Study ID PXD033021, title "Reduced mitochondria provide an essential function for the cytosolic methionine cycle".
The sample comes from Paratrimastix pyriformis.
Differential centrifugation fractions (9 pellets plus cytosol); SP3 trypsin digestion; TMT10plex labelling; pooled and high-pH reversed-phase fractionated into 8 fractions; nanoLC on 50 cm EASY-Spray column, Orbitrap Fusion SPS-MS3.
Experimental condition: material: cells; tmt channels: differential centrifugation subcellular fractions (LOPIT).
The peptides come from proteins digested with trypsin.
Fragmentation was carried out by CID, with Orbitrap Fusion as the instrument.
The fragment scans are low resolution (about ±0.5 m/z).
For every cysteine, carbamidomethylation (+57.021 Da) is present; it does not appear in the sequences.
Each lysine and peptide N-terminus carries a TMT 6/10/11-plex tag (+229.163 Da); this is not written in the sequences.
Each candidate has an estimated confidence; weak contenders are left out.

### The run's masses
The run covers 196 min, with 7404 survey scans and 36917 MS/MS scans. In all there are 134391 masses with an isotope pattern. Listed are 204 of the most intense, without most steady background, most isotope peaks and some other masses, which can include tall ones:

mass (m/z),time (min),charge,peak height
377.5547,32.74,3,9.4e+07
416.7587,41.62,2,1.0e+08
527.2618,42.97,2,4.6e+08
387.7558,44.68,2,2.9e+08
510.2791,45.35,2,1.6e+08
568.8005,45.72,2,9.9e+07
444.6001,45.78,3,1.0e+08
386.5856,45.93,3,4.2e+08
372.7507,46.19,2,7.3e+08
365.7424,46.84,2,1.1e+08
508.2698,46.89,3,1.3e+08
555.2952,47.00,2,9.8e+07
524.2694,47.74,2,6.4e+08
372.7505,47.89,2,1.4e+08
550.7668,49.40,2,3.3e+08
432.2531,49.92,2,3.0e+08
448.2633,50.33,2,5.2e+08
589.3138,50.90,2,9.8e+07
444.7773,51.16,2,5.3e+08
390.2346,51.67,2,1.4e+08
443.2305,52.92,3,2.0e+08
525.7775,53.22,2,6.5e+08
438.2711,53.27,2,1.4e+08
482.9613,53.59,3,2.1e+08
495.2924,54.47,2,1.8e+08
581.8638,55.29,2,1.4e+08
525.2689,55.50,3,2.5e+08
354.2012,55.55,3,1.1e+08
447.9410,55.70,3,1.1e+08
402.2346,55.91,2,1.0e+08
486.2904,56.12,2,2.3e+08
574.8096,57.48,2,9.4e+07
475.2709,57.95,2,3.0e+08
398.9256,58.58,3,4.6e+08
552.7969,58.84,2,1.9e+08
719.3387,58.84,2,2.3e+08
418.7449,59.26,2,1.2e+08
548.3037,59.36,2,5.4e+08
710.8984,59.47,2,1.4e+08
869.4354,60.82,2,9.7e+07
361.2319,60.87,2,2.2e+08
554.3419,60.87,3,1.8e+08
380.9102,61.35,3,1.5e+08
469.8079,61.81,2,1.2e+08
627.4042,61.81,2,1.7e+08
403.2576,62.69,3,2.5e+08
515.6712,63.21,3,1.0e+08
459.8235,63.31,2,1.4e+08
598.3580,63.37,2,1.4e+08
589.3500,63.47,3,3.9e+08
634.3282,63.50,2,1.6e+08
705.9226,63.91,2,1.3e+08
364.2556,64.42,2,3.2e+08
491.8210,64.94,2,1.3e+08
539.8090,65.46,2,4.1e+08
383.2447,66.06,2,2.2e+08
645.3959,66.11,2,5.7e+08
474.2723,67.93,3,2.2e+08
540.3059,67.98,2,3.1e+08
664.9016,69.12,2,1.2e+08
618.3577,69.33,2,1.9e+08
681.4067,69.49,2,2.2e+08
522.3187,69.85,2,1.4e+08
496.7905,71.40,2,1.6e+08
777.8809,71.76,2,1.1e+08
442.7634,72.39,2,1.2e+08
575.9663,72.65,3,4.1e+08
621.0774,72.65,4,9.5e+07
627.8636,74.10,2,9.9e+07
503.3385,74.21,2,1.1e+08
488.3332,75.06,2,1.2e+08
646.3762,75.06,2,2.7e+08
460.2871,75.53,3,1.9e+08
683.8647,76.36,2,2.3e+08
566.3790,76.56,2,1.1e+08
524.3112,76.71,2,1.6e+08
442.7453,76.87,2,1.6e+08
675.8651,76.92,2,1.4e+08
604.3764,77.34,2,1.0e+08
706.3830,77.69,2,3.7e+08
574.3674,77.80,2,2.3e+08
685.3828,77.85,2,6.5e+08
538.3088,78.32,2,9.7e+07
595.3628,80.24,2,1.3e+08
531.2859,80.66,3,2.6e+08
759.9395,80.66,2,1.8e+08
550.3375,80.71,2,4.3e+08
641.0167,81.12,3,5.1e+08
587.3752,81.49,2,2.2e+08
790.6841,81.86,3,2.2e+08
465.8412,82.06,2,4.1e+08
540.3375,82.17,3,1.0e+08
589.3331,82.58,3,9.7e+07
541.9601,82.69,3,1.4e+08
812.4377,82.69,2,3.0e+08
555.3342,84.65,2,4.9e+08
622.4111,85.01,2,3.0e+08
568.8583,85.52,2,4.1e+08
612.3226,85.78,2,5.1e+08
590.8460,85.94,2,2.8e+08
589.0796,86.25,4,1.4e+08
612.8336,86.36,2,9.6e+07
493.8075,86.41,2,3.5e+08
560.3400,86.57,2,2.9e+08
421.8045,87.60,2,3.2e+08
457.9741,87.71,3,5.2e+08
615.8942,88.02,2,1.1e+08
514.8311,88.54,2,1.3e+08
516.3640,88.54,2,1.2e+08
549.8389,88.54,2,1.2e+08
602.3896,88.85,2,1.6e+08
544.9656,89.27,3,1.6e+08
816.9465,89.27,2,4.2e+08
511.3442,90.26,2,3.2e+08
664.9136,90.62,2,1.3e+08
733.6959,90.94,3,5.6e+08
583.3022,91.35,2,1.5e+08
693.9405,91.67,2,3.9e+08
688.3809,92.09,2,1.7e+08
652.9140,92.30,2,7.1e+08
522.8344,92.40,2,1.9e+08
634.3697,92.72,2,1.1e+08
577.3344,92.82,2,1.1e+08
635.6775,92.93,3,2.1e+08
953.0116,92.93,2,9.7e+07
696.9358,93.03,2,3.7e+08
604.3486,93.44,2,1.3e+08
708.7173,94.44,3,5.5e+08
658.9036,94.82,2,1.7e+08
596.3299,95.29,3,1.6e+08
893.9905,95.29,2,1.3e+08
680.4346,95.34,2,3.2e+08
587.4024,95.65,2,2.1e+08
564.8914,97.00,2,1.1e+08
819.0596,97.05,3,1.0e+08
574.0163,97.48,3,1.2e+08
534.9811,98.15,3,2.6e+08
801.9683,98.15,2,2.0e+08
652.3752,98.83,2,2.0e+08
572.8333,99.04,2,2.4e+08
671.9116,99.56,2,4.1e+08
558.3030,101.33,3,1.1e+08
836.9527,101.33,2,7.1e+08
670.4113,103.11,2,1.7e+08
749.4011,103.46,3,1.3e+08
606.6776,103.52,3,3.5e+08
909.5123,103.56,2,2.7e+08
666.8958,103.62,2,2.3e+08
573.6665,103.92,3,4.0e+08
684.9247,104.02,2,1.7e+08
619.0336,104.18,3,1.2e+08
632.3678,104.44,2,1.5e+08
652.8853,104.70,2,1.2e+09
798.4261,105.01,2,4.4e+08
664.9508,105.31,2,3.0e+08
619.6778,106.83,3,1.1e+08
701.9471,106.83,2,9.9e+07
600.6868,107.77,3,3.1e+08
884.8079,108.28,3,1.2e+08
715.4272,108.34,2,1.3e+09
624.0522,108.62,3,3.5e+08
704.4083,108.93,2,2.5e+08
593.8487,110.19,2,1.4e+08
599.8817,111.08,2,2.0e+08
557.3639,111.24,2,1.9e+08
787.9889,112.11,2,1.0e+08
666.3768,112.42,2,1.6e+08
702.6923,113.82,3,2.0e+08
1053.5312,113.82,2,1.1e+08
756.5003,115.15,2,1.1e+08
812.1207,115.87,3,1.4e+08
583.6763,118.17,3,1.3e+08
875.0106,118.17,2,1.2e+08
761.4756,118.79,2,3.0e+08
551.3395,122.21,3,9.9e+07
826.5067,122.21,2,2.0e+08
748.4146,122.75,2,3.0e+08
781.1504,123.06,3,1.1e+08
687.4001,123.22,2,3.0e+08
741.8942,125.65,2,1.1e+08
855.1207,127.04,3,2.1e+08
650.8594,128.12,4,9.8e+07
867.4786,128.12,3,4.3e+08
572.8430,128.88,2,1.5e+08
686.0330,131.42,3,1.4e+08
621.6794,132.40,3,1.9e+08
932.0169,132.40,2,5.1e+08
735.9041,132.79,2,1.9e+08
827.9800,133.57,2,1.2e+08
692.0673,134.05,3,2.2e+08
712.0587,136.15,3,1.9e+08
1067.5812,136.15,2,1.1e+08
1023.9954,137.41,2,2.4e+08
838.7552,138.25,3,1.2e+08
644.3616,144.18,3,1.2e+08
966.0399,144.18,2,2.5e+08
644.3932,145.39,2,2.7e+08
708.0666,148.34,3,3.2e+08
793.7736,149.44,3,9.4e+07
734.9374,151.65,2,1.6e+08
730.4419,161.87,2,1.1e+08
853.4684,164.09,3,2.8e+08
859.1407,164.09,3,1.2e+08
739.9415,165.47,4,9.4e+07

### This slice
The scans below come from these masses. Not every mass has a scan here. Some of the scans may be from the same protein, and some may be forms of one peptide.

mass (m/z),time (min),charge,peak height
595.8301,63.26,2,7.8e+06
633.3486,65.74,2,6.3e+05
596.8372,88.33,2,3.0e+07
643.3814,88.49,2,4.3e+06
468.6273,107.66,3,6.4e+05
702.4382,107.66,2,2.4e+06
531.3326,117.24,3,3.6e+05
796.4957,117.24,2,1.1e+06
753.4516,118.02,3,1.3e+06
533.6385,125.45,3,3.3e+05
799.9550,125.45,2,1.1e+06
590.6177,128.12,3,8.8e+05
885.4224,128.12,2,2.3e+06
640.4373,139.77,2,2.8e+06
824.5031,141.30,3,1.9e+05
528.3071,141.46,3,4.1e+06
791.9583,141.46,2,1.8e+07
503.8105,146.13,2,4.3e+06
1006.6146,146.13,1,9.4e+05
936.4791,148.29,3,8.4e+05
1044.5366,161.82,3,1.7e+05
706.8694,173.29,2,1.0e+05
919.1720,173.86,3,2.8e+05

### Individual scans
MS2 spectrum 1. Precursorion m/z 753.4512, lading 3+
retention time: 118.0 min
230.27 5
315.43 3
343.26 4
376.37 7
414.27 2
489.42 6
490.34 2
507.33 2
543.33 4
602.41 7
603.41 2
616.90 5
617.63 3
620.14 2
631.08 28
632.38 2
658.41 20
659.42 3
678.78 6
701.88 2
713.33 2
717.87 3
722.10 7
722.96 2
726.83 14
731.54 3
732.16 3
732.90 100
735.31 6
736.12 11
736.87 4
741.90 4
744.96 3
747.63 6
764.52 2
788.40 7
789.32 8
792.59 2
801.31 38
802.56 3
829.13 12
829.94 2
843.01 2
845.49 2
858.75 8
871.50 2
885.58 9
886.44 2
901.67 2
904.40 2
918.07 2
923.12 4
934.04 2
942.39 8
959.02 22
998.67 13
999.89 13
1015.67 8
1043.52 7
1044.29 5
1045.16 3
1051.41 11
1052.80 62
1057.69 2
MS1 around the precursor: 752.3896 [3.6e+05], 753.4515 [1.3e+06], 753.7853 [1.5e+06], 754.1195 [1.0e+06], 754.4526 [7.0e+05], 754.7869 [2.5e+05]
Sequences that fit:
1. IAEDMNKPLGEILK (99%)
Interpreted peaks:
  376.37 y1
  489.42 y2
  602.41 y3
  731.54 y4
  788.40 y5
  998.67 y7
  801.31 y10++
  858.75 y11++
  923.12 y12++
  959.02 y13++
  343.26 b1
  543.33 b3
  658.41 b4
  789.32 b5
  631.08 b7++
  736.12 b9++
  764.52 b10++
  829.13 b11++
  885.58 b12++ or b6-H2O
  490.34 y2 isotope
  603.41 y3 isotope
  659.42 b4 isotope

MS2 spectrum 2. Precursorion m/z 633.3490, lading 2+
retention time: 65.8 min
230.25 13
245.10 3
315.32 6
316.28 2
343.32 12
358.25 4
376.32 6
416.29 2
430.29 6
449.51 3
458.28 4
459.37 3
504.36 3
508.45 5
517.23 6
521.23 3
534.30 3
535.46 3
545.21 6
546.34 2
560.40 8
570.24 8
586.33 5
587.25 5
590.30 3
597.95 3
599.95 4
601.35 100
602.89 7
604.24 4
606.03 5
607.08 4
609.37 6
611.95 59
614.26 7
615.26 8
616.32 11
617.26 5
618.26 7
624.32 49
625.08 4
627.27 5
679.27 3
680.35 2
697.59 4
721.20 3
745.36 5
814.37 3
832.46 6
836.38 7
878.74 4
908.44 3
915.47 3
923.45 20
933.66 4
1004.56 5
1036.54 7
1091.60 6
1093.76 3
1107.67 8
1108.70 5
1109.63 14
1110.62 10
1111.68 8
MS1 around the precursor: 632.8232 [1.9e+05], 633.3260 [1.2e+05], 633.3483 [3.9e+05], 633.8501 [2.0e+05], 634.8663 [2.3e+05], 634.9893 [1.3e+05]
Sequences that fit:
1. LSSDLSTASR (99%)
Interpreted peaks:
  521.23 y5
  836.38 y8
  923.45 y9
  343.32 b1
  430.29 b2
  517.23 b3
  745.36 b5
  832.46 b6
  933.66 b7
  1004.56 b8
  1091.60 b9
  245.10 y2-NH3
  416.29 y4-H2O
  616.32 y6-H2O
  614.26 b4-H2O
  615.26 b4-NH3
  814.37 b6-H2O
  915.47 b7-H2O
  624.32 parent-H2O++

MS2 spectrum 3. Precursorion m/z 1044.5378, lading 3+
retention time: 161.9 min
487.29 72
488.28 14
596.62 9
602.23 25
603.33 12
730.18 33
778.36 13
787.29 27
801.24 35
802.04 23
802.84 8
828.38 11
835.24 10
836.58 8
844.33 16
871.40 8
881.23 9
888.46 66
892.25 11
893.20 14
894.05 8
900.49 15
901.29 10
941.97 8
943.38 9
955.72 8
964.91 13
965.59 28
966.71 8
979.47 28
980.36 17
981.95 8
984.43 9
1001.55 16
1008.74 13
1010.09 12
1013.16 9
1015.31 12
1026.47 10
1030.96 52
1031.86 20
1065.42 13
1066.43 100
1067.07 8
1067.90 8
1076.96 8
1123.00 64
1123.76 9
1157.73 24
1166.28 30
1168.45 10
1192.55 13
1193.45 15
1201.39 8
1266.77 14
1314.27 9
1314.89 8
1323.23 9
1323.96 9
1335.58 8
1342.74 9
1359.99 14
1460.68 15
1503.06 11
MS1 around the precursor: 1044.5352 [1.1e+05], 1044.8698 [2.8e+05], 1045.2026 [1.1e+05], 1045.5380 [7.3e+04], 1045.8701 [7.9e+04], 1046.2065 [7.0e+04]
Sequences that fit:
1. SFQATQSPPESLAILEMALSAQDPSQR (90%)
Interpreted peaks:
  487.29 y4
  602.23 y5
  730.18 y6
  801.24 y7
  888.46 y8
  1001.55 y9
  1076.96 y20++
  979.47 b7
  787.29 b13++
  900.49 b15++
  964.91 b16++
  1030.96 b17++
  1066.43 b18++
  1123.00 b19++
  1166.28 b20++
  1323.23 b23++
  871.40 y8-NH3
  984.43 y9-NH3
  1314.27 b23-H2O++
  488.28 y4 isotope
  603.33 y5 isotope
  980.36 b7 isotope

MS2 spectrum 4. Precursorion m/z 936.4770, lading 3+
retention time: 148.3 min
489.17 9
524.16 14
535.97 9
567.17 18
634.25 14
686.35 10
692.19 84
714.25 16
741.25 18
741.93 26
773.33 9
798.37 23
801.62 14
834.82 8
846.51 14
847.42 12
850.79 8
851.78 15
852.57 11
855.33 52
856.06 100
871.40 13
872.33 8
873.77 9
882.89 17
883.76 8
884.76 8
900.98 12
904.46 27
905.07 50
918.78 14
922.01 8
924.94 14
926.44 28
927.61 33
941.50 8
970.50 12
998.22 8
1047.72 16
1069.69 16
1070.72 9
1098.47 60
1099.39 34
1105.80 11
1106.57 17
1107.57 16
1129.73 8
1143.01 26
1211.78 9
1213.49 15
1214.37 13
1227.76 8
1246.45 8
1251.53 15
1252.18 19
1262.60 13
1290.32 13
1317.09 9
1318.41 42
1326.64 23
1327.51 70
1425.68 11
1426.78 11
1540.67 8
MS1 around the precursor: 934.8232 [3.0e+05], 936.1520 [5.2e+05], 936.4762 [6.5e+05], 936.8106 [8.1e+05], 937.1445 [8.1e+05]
Sequences that fit:
1. SSYFPVKDVIDGDLCEAFMR (99%)
Interpreted peaks:
  524.16 y4
  926.44 y7
  1098.47 y9
  1213.49 y10
  1326.64 y11
  1425.68 y12
  1540.67 y13
  1047.72 y16++
  1246.45 y19++
  567.17 b3
  714.25 b4
  692.19 b8++
  798.37 b10++
  855.33 b11++
  941.50 b13++
  998.22 b14++
  1143.01 b16++
  1251.53 b18++
  1317.09 b19++
  846.51 b11-H2O++
  686.35 a4
  1099.39 y9 isotope
  1214.37 y10 isotope
  1426.78 y12 isotope

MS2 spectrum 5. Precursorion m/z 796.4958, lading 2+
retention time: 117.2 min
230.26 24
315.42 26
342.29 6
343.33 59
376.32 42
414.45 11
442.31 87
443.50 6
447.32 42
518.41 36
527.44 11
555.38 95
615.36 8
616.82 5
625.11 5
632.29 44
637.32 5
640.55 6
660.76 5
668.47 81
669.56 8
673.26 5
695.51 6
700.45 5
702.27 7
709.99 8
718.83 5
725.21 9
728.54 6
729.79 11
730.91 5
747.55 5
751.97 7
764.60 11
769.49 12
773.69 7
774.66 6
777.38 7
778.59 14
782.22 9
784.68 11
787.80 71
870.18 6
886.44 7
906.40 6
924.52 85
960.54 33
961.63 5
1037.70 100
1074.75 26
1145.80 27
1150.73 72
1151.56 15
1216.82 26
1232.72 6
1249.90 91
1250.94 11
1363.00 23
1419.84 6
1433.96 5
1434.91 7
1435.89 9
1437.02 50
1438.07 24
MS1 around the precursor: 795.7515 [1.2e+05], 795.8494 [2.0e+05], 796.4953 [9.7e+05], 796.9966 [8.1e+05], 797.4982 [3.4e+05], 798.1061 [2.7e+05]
Sequences that fit:
1. IVILEYNAAK (99%)
Interpreted peaks:
  376.32 y1
  447.32 y2
  518.41 y3
  632.29 y4
  924.52 y6
  1037.70 y7
  1150.73 y8
  1249.90 y9
  343.33 b1
  442.31 b2
  555.38 b3
  668.47 b4
  960.54 b6
  1074.75 b7
  1145.80 b8
  1216.82 b9
  615.36 y4-NH3
  778.59 y5-NH3
  906.40 y6-H2O
  1232.72 y9-NH3
  315.42 a1
  414.45 a2
  527.44 a3
  640.55 a4
  769.49 a5
  787.80 parent-H2O++
  443.50 b2 isotope
  669.56 b4 isotope
  961.63 b6 isotope
  1151.56 y8 isotope
  1250.94 y9 isotope

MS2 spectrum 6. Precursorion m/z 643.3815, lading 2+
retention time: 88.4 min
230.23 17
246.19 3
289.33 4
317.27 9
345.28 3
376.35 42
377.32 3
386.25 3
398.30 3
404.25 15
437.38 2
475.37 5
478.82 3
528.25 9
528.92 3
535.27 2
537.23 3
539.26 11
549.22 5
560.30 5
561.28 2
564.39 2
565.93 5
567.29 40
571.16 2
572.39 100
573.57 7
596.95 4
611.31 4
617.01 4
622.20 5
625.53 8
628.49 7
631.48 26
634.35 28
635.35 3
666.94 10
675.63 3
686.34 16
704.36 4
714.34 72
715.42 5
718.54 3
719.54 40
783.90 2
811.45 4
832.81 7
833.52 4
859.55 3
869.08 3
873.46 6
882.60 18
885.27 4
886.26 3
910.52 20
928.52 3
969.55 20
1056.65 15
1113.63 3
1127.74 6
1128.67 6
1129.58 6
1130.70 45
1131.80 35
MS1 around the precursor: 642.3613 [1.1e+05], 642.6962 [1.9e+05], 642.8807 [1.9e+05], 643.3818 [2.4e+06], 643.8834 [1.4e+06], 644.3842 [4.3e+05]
Sequences that fit:
1. SSYFPVK (99%)
Interpreted peaks:
  376.35 y1
  475.37 y2
  572.39 y3
  719.54 y4
  882.60 y5
  969.55 y6
  317.27 b1
  404.25 b2
  567.29 b3
  714.34 b4
  811.45 b5
  910.52 b6
  386.25 b2-H2O
  549.22 b3-H2O
  289.33 a1
  539.26 a3
  686.34 a4
  634.35 parent-H2O++
  377.32 y1 isotope
  573.57 y3 isotope
  715.42 b4 isotope

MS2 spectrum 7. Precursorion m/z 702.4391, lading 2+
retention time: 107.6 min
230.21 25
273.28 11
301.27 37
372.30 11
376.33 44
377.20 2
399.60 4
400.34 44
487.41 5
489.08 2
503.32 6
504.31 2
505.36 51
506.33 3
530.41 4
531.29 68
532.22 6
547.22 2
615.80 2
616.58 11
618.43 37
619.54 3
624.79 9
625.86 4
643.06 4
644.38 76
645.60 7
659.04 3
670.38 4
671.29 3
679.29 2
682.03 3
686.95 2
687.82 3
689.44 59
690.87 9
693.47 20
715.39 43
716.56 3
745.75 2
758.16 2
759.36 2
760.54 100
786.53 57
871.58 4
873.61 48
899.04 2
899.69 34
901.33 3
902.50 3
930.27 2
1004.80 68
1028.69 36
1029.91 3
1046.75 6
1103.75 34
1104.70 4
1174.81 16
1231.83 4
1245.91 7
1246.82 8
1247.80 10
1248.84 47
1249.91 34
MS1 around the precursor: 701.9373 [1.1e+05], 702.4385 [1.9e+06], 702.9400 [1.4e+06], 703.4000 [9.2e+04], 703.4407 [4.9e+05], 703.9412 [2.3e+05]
Sequences that fit:
1. AVMIAAIEK (99%)
Interpreted peaks:
  376.33 y1
  505.36 y2
  618.43 y3
  689.44 y4
  760.54 y5
  873.61 y6
  1004.80 y7
  1103.75 y8
  301.27 b1
  400.34 b2
  531.29 b3
  644.38 b4
  715.39 b5
  786.53 b6
  899.69 b7
  1028.69 b8
  487.41 y2-H2O
  273.28 a1
  372.30 a2
  871.58 a7
  693.47 parent-H2O++
  377.20 y1 isotope
  506.33 y2 isotope
  532.22 b3 isotope
  619.54 y3 isotope
  716.56 b5 isotope
  1104.70 y8 isotope

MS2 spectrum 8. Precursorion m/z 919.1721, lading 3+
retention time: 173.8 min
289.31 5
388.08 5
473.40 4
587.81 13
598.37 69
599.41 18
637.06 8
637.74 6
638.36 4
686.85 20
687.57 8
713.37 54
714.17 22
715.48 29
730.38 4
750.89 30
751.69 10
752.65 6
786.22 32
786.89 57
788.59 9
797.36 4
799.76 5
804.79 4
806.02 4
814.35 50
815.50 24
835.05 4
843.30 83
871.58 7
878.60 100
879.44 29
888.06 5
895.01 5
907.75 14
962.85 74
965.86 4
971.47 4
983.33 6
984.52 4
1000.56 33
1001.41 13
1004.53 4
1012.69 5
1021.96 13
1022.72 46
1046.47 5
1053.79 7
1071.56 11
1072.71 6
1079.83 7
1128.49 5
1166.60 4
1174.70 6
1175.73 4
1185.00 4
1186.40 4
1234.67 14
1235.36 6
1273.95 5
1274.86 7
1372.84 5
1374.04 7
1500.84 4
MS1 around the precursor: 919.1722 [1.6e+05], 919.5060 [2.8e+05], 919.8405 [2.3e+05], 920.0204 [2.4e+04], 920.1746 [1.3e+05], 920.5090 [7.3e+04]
Sequences that fit:
1. SATLQGCVGAVVGAALASVTDPIVNR (99%)
Interpreted peaks:
  598.37 y5
  713.37 y6
  814.35 y7
  1000.56 y9
  1071.56 y10
  730.38 b5
  1046.47 b8
  1174.70 b10
  587.81 b10++
  1372.84 b12
  686.85 b12++
  715.48 b13++
  1500.84 b14
  750.89 b14++
  786.89 b15++
  843.30 b16++
  878.60 b17++
  971.47 b19++
  1021.96 b20++
  1234.67 b24++
  797.36 y7-NH3
  1166.60 y11-H2O
  1004.53 y21-H2O++
  962.85 b19-H2O++
  599.41 y5 isotope
  815.50 y7 isotope
  1001.41 y9 isotope
  1072.71 y10 isotope
  1175.73 b10 isotope

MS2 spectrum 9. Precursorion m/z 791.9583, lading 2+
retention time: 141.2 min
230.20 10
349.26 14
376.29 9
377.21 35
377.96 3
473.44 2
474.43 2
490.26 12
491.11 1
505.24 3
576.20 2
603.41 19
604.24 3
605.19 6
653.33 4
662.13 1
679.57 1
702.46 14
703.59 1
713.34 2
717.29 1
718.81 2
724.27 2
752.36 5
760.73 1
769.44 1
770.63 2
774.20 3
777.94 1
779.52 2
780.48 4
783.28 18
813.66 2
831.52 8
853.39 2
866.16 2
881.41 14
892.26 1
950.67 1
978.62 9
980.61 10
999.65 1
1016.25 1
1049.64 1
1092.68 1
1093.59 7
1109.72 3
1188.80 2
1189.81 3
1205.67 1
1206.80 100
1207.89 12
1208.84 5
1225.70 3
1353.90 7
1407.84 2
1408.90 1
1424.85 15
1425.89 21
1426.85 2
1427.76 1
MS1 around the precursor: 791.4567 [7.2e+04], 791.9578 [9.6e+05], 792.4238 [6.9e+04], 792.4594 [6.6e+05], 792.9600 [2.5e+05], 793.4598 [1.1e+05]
Sequences that fit:
1. FPMFEVLNK (99%)
Interpreted peaks:
  376.29 y1
  490.26 y2
  603.41 y3
  702.46 y4
  831.52 y5
  978.62 y6
  1109.72 y7
  1206.80 y8
  377.21 b1
  605.19 b3
  752.36 b4
  881.41 b5
  980.61 b6
  1093.59 b7
  473.44 y2-NH3
  349.26 a1
  783.28 parent-H2O++
  491.11 y2 isotope
  604.24 y3 isotope
  703.59 y4 isotope
  1207.89 y8 isotope

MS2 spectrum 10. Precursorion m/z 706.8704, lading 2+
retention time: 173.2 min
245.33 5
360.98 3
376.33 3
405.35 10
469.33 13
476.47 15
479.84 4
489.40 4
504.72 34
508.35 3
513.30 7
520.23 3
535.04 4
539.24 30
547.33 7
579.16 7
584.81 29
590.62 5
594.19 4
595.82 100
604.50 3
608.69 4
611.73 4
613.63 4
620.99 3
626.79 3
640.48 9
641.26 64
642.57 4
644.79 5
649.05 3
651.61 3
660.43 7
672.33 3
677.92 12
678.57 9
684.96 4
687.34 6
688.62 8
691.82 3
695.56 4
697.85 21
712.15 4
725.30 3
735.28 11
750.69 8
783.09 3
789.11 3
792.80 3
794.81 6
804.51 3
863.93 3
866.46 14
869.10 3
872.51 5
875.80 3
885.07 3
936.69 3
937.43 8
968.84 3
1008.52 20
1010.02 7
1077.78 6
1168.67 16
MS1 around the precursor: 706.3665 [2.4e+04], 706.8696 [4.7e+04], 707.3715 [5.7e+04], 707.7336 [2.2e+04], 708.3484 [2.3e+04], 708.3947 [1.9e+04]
Sequences that fit:
1. MFAGVMAACLL (99%)
Interpreted peaks:
  245.33 y2
  405.35 y3
  476.47 y4
  547.33 y5
  678.57 y6
  508.35 b2
  735.28 b5
  866.46 b6
  937.43 b7
  1008.52 b8
  1168.67 b9
  697.85 parent-H2O++

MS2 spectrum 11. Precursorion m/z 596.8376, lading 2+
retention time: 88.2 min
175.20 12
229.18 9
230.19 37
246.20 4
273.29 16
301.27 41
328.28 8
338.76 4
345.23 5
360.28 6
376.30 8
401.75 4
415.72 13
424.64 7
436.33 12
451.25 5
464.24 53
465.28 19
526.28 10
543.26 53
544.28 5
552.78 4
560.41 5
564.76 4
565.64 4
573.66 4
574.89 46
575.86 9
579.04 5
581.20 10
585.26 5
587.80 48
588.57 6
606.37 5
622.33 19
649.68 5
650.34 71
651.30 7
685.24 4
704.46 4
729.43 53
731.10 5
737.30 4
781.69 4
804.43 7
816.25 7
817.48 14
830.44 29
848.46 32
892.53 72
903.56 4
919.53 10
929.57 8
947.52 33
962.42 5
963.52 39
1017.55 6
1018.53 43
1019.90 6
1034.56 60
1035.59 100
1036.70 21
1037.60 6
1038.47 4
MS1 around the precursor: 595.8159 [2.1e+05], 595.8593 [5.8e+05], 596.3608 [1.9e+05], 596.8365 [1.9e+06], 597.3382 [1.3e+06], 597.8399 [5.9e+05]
Sequences that fit:
1. AYWPTVAR (99%)
Interpreted peaks:
  175.20 y1
  246.20 y2
  345.23 y3
  543.26 y5
  729.43 y6
  892.53 y7
  301.27 b1
  464.24 b2
  650.34 b3
  848.46 b5
  947.52 b6
  1018.53 b7
  229.18 y2-NH3
  328.28 y3-NH3
  526.28 y5-NH3
  830.44 b5-H2O
  929.57 b6-H2O
  273.29 a1
  436.33 a2
  622.33 a3
  919.53 a6
  587.80 parent-H2O++
  465.28 b2 isotope
  544.28 y5 isotope
  651.30 b3 isotope

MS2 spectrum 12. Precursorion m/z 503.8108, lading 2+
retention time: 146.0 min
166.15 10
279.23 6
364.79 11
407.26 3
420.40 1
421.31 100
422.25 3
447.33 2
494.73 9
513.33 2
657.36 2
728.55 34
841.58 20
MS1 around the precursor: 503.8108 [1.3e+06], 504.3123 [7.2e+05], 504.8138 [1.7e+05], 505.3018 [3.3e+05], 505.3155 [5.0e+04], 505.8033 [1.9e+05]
Sequences that fit:
1. GLISGAIF (99%)
Interpreted peaks:
  166.15 y1
  279.23 y2
  407.26 y4
  513.33 b3
  657.36 b5
  728.55 b6
  841.58 b7
  494.73 parent-H2O++

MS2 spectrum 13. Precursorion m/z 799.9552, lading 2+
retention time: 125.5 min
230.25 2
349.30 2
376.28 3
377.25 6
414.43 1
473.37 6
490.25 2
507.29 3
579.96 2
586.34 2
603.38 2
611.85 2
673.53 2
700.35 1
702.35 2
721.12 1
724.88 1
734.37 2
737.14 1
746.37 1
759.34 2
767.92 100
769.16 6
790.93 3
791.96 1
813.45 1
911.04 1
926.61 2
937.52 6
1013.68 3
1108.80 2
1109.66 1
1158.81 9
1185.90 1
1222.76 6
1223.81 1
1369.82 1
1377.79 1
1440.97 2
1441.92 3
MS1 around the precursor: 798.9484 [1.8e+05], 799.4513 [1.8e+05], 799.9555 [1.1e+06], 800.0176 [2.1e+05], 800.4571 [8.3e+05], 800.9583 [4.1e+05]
Against scan 9, the neutral mass is about 15.99 Da heavier. Recurring here: that scan's b1 and y1. Shifted by that mass: that scan's y8 to 1222.76.
Sequences that fit:
1. FPM[Oxidation]FEVLNK (99%)
Interpreted peaks:
  376.28 y1
  1222.76 y8
  611.85 y8++
  377.25 b1
  473.37 y2-NH3
  349.30 a1
  790.93 parent-H2O++

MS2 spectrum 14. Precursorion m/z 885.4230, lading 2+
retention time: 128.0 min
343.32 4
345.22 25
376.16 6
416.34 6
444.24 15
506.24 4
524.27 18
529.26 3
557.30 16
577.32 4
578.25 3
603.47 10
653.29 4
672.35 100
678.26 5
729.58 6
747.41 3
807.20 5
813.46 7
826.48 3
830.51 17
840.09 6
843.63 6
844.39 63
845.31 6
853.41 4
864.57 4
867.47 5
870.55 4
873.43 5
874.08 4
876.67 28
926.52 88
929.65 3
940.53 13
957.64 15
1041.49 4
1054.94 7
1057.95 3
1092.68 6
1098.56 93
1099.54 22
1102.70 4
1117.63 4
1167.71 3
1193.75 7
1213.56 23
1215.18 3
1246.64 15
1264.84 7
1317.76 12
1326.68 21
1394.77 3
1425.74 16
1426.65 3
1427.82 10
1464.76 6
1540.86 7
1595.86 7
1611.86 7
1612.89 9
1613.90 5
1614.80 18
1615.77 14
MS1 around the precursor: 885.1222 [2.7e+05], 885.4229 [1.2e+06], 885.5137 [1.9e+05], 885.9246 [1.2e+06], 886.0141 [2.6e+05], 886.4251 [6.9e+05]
Against scan 4, the neutral mass is about 1037.58 Da lighter. Recurring here: scan 4's y4, y7, y9, y10, y11 and y12.
Sequences that fit:
1. DVIDGDLCEAFMR (99%)
Interpreted peaks:
  524.27 y4
  653.29 y5
  813.46 y6
  926.52 y7
  1041.49 y8
  1098.56 y9
  1213.56 y10
  1326.68 y11
  1425.74 y12
  345.22 b1
  444.24 b2
  557.30 b3
  672.35 b4
  729.58 b5
  844.39 b6
  957.64 b7
  1117.63 b8
  1246.64 b9
  1317.76 b10
  1464.76 b11
  1595.86 b12
  506.24 y4-H2O
  826.48 b6-H2O
  416.34 a2
  929.65 a7
  876.67 parent-H2O++
  845.31 b6 isotope
  1426.65 y12 isotope

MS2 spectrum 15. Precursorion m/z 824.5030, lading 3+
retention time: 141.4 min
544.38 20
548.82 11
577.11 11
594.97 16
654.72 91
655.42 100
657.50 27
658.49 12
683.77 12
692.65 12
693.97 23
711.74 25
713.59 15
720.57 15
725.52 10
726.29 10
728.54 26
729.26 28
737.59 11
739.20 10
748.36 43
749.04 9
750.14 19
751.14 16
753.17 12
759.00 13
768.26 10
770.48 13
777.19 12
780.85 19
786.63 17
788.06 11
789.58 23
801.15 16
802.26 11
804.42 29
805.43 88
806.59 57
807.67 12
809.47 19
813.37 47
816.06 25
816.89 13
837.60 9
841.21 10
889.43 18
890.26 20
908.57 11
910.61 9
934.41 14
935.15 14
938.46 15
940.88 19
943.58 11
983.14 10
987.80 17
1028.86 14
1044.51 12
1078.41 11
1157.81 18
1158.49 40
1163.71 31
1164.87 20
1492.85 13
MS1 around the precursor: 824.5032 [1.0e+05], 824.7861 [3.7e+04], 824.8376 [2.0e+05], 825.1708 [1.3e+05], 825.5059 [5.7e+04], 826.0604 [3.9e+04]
Sequences that fit: unassigned

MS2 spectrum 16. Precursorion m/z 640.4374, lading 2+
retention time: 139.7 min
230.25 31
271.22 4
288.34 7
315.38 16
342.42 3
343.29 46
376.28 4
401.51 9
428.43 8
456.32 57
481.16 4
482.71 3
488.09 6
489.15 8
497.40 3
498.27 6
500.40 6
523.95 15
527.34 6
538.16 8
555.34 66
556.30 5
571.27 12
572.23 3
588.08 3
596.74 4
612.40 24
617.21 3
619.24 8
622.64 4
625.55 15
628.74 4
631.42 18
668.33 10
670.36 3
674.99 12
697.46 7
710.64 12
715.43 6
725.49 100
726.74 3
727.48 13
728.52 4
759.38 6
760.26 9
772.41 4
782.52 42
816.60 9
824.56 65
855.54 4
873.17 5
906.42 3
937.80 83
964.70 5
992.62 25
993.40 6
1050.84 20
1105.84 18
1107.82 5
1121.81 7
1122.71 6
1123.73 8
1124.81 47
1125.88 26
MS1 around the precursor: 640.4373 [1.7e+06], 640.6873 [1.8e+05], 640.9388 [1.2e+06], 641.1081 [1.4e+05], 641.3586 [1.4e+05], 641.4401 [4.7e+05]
Sequences that fit:
1. LLVGLGPILR (99%)
Interpreted peaks:
  288.34 y2
  498.27 y4
  668.33 y6
  725.49 y7
  824.56 y8
  937.80 y9
  343.29 b1
  456.32 b2
  612.40 b4
  782.52 b6
  992.62 b8
  1105.84 b9
  271.22 y2-NH3
  315.38 a1
  428.43 a2
  527.34 a3
  697.46 a5
  964.70 a8
  555.34 y5 or b3
  631.42 parent-H2O++

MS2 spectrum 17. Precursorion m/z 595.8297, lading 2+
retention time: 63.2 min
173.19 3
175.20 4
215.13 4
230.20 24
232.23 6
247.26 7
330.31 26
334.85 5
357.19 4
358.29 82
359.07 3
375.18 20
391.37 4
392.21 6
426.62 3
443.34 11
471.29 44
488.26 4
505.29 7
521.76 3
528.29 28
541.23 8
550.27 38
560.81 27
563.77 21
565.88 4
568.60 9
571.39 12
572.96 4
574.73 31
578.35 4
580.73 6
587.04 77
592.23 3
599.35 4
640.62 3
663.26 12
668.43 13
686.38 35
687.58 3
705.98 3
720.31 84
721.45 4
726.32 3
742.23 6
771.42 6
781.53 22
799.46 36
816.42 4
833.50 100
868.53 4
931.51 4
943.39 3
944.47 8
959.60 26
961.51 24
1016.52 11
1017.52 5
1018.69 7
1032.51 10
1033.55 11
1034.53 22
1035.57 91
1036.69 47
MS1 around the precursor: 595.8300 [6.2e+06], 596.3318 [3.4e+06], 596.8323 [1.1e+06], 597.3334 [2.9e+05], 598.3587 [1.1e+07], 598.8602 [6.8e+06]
Sequences that fit:
1. QLGASLCGR (99%)
Interpreted peaks:
  175.20 y1
  232.23 y2
  392.21 y3
  505.29 y4
  592.23 y5
  663.26 y6
  720.31 y7
  833.50 y8
  358.29 b1
  471.29 b2
  528.29 b3
  599.35 b4
  686.38 b5
  799.46 b6
  959.60 b7
  1016.52 b8
  215.13 y2-NH3
  375.18 y3-NH3
  488.26 y4-NH3
  816.42 y8-NH3
  668.43 b5-H2O
  781.53 b6-H2O
  330.31 a1
  443.34 a2
  571.39 a4
  931.51 a7
  587.04 parent-H2O++
  721.45 y7 isotope
  1017.52 b8 isotope

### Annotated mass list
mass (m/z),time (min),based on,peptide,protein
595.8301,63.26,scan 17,QLGASLCGR,Pre-mRNA-splicing factor RSE1 (A0ABQ8UH97)
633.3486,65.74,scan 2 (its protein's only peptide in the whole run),LSSDLSTASR,UBC core domain-containing protein (A0ABQ8USF8) (rests on one peptide)
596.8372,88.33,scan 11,AYWPTVAR,Membrane carrier 4 (M4QWA2)
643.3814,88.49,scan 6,SSYFPVK,Pre-mRNA-splicing factor RSE1 (A0ABQ8UH97)
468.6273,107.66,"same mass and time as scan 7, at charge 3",AVMIAAIEK,Pre-mRNA-splicing factor RSE1 (A0ABQ8UH97)
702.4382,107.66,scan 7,AVMIAAIEK,Pre-mRNA-splicing factor RSE1 (A0ABQ8UH97)
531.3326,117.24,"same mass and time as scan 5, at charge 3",IVILEYNAAK,Pre-mRNA-splicing factor RSE1 (A0ABQ8UH97)
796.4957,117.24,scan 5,IVILEYNAAK,Pre-mRNA-splicing factor RSE1 (A0ABQ8UH97)
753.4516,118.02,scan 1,IAEDMNKPLGEILK,Pre-mRNA-splicing factor RSE1 (A0ABQ8UH97)
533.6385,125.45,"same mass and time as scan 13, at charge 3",FPM[Oxidation]FEVLNK,Membrane carrier 4 (M4QWA2)
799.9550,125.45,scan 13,FPM[Oxidation]FEVLNK,Membrane carrier 4 (M4QWA2)
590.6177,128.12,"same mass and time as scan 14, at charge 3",DVIDGDLCEAFMR,Pre-mRNA-splicing factor RSE1 (A0ABQ8UH97)
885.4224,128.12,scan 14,DVIDGDLCEAFMR,Pre-mRNA-splicing factor RSE1 (A0ABQ8UH97)
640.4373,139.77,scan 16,LLVGLGPILR,Pre-mRNA-splicing factor RSE1 (A0ABQ8UH97)
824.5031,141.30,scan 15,no label,-
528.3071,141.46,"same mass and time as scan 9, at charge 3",FPMFEVLNK,Membrane carrier 4 (M4QWA2)
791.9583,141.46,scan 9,FPMFEVLNK,Membrane carrier 4 (M4QWA2)
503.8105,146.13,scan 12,GLISGAIF,Membrane carrier 4 (M4QWA2)
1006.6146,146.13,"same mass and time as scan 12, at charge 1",GLISGAIF,Membrane carrier 4 (M4QWA2)
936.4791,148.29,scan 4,SSYFPVKDVIDGDLCEAFMR,Pre-mRNA-splicing factor RSE1 (A0ABQ8UH97)
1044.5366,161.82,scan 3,SFQATQSPPESLAILEMALSAQDPSQR,Pre-mRNA-splicing factor RSE1 (A0ABQ8UH97)
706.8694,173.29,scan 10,MFAGVMAACLL,Membrane carrier 4 (M4QWA2)
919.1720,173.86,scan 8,SATLQGCVGAVVGAALASVTDPIVNR,Membrane carrier 4 (M4QWA2)

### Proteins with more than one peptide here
- Scans 1, 3, 4, 5, 6, 7, 14, 16 and 17: 9 peptides of Pre-mRNA-splicing factor RSE1 (PAPYR_6125, A0ABQ8UH97). These scans cover residues 89-98, 131-139, 669-695, 965-974, 1103-1111, 1118-1137 and 1146-1159 of its 1169 residues.
- Scans 8, 9, 10, 11, 12 and 13: 5 peptides of Membrane carrier 4 (PAPYR_9238, M4QWA2). These scans cover residues 29-54, 89-97, 110-117, 145-152 and 182-192 of its 268 residues.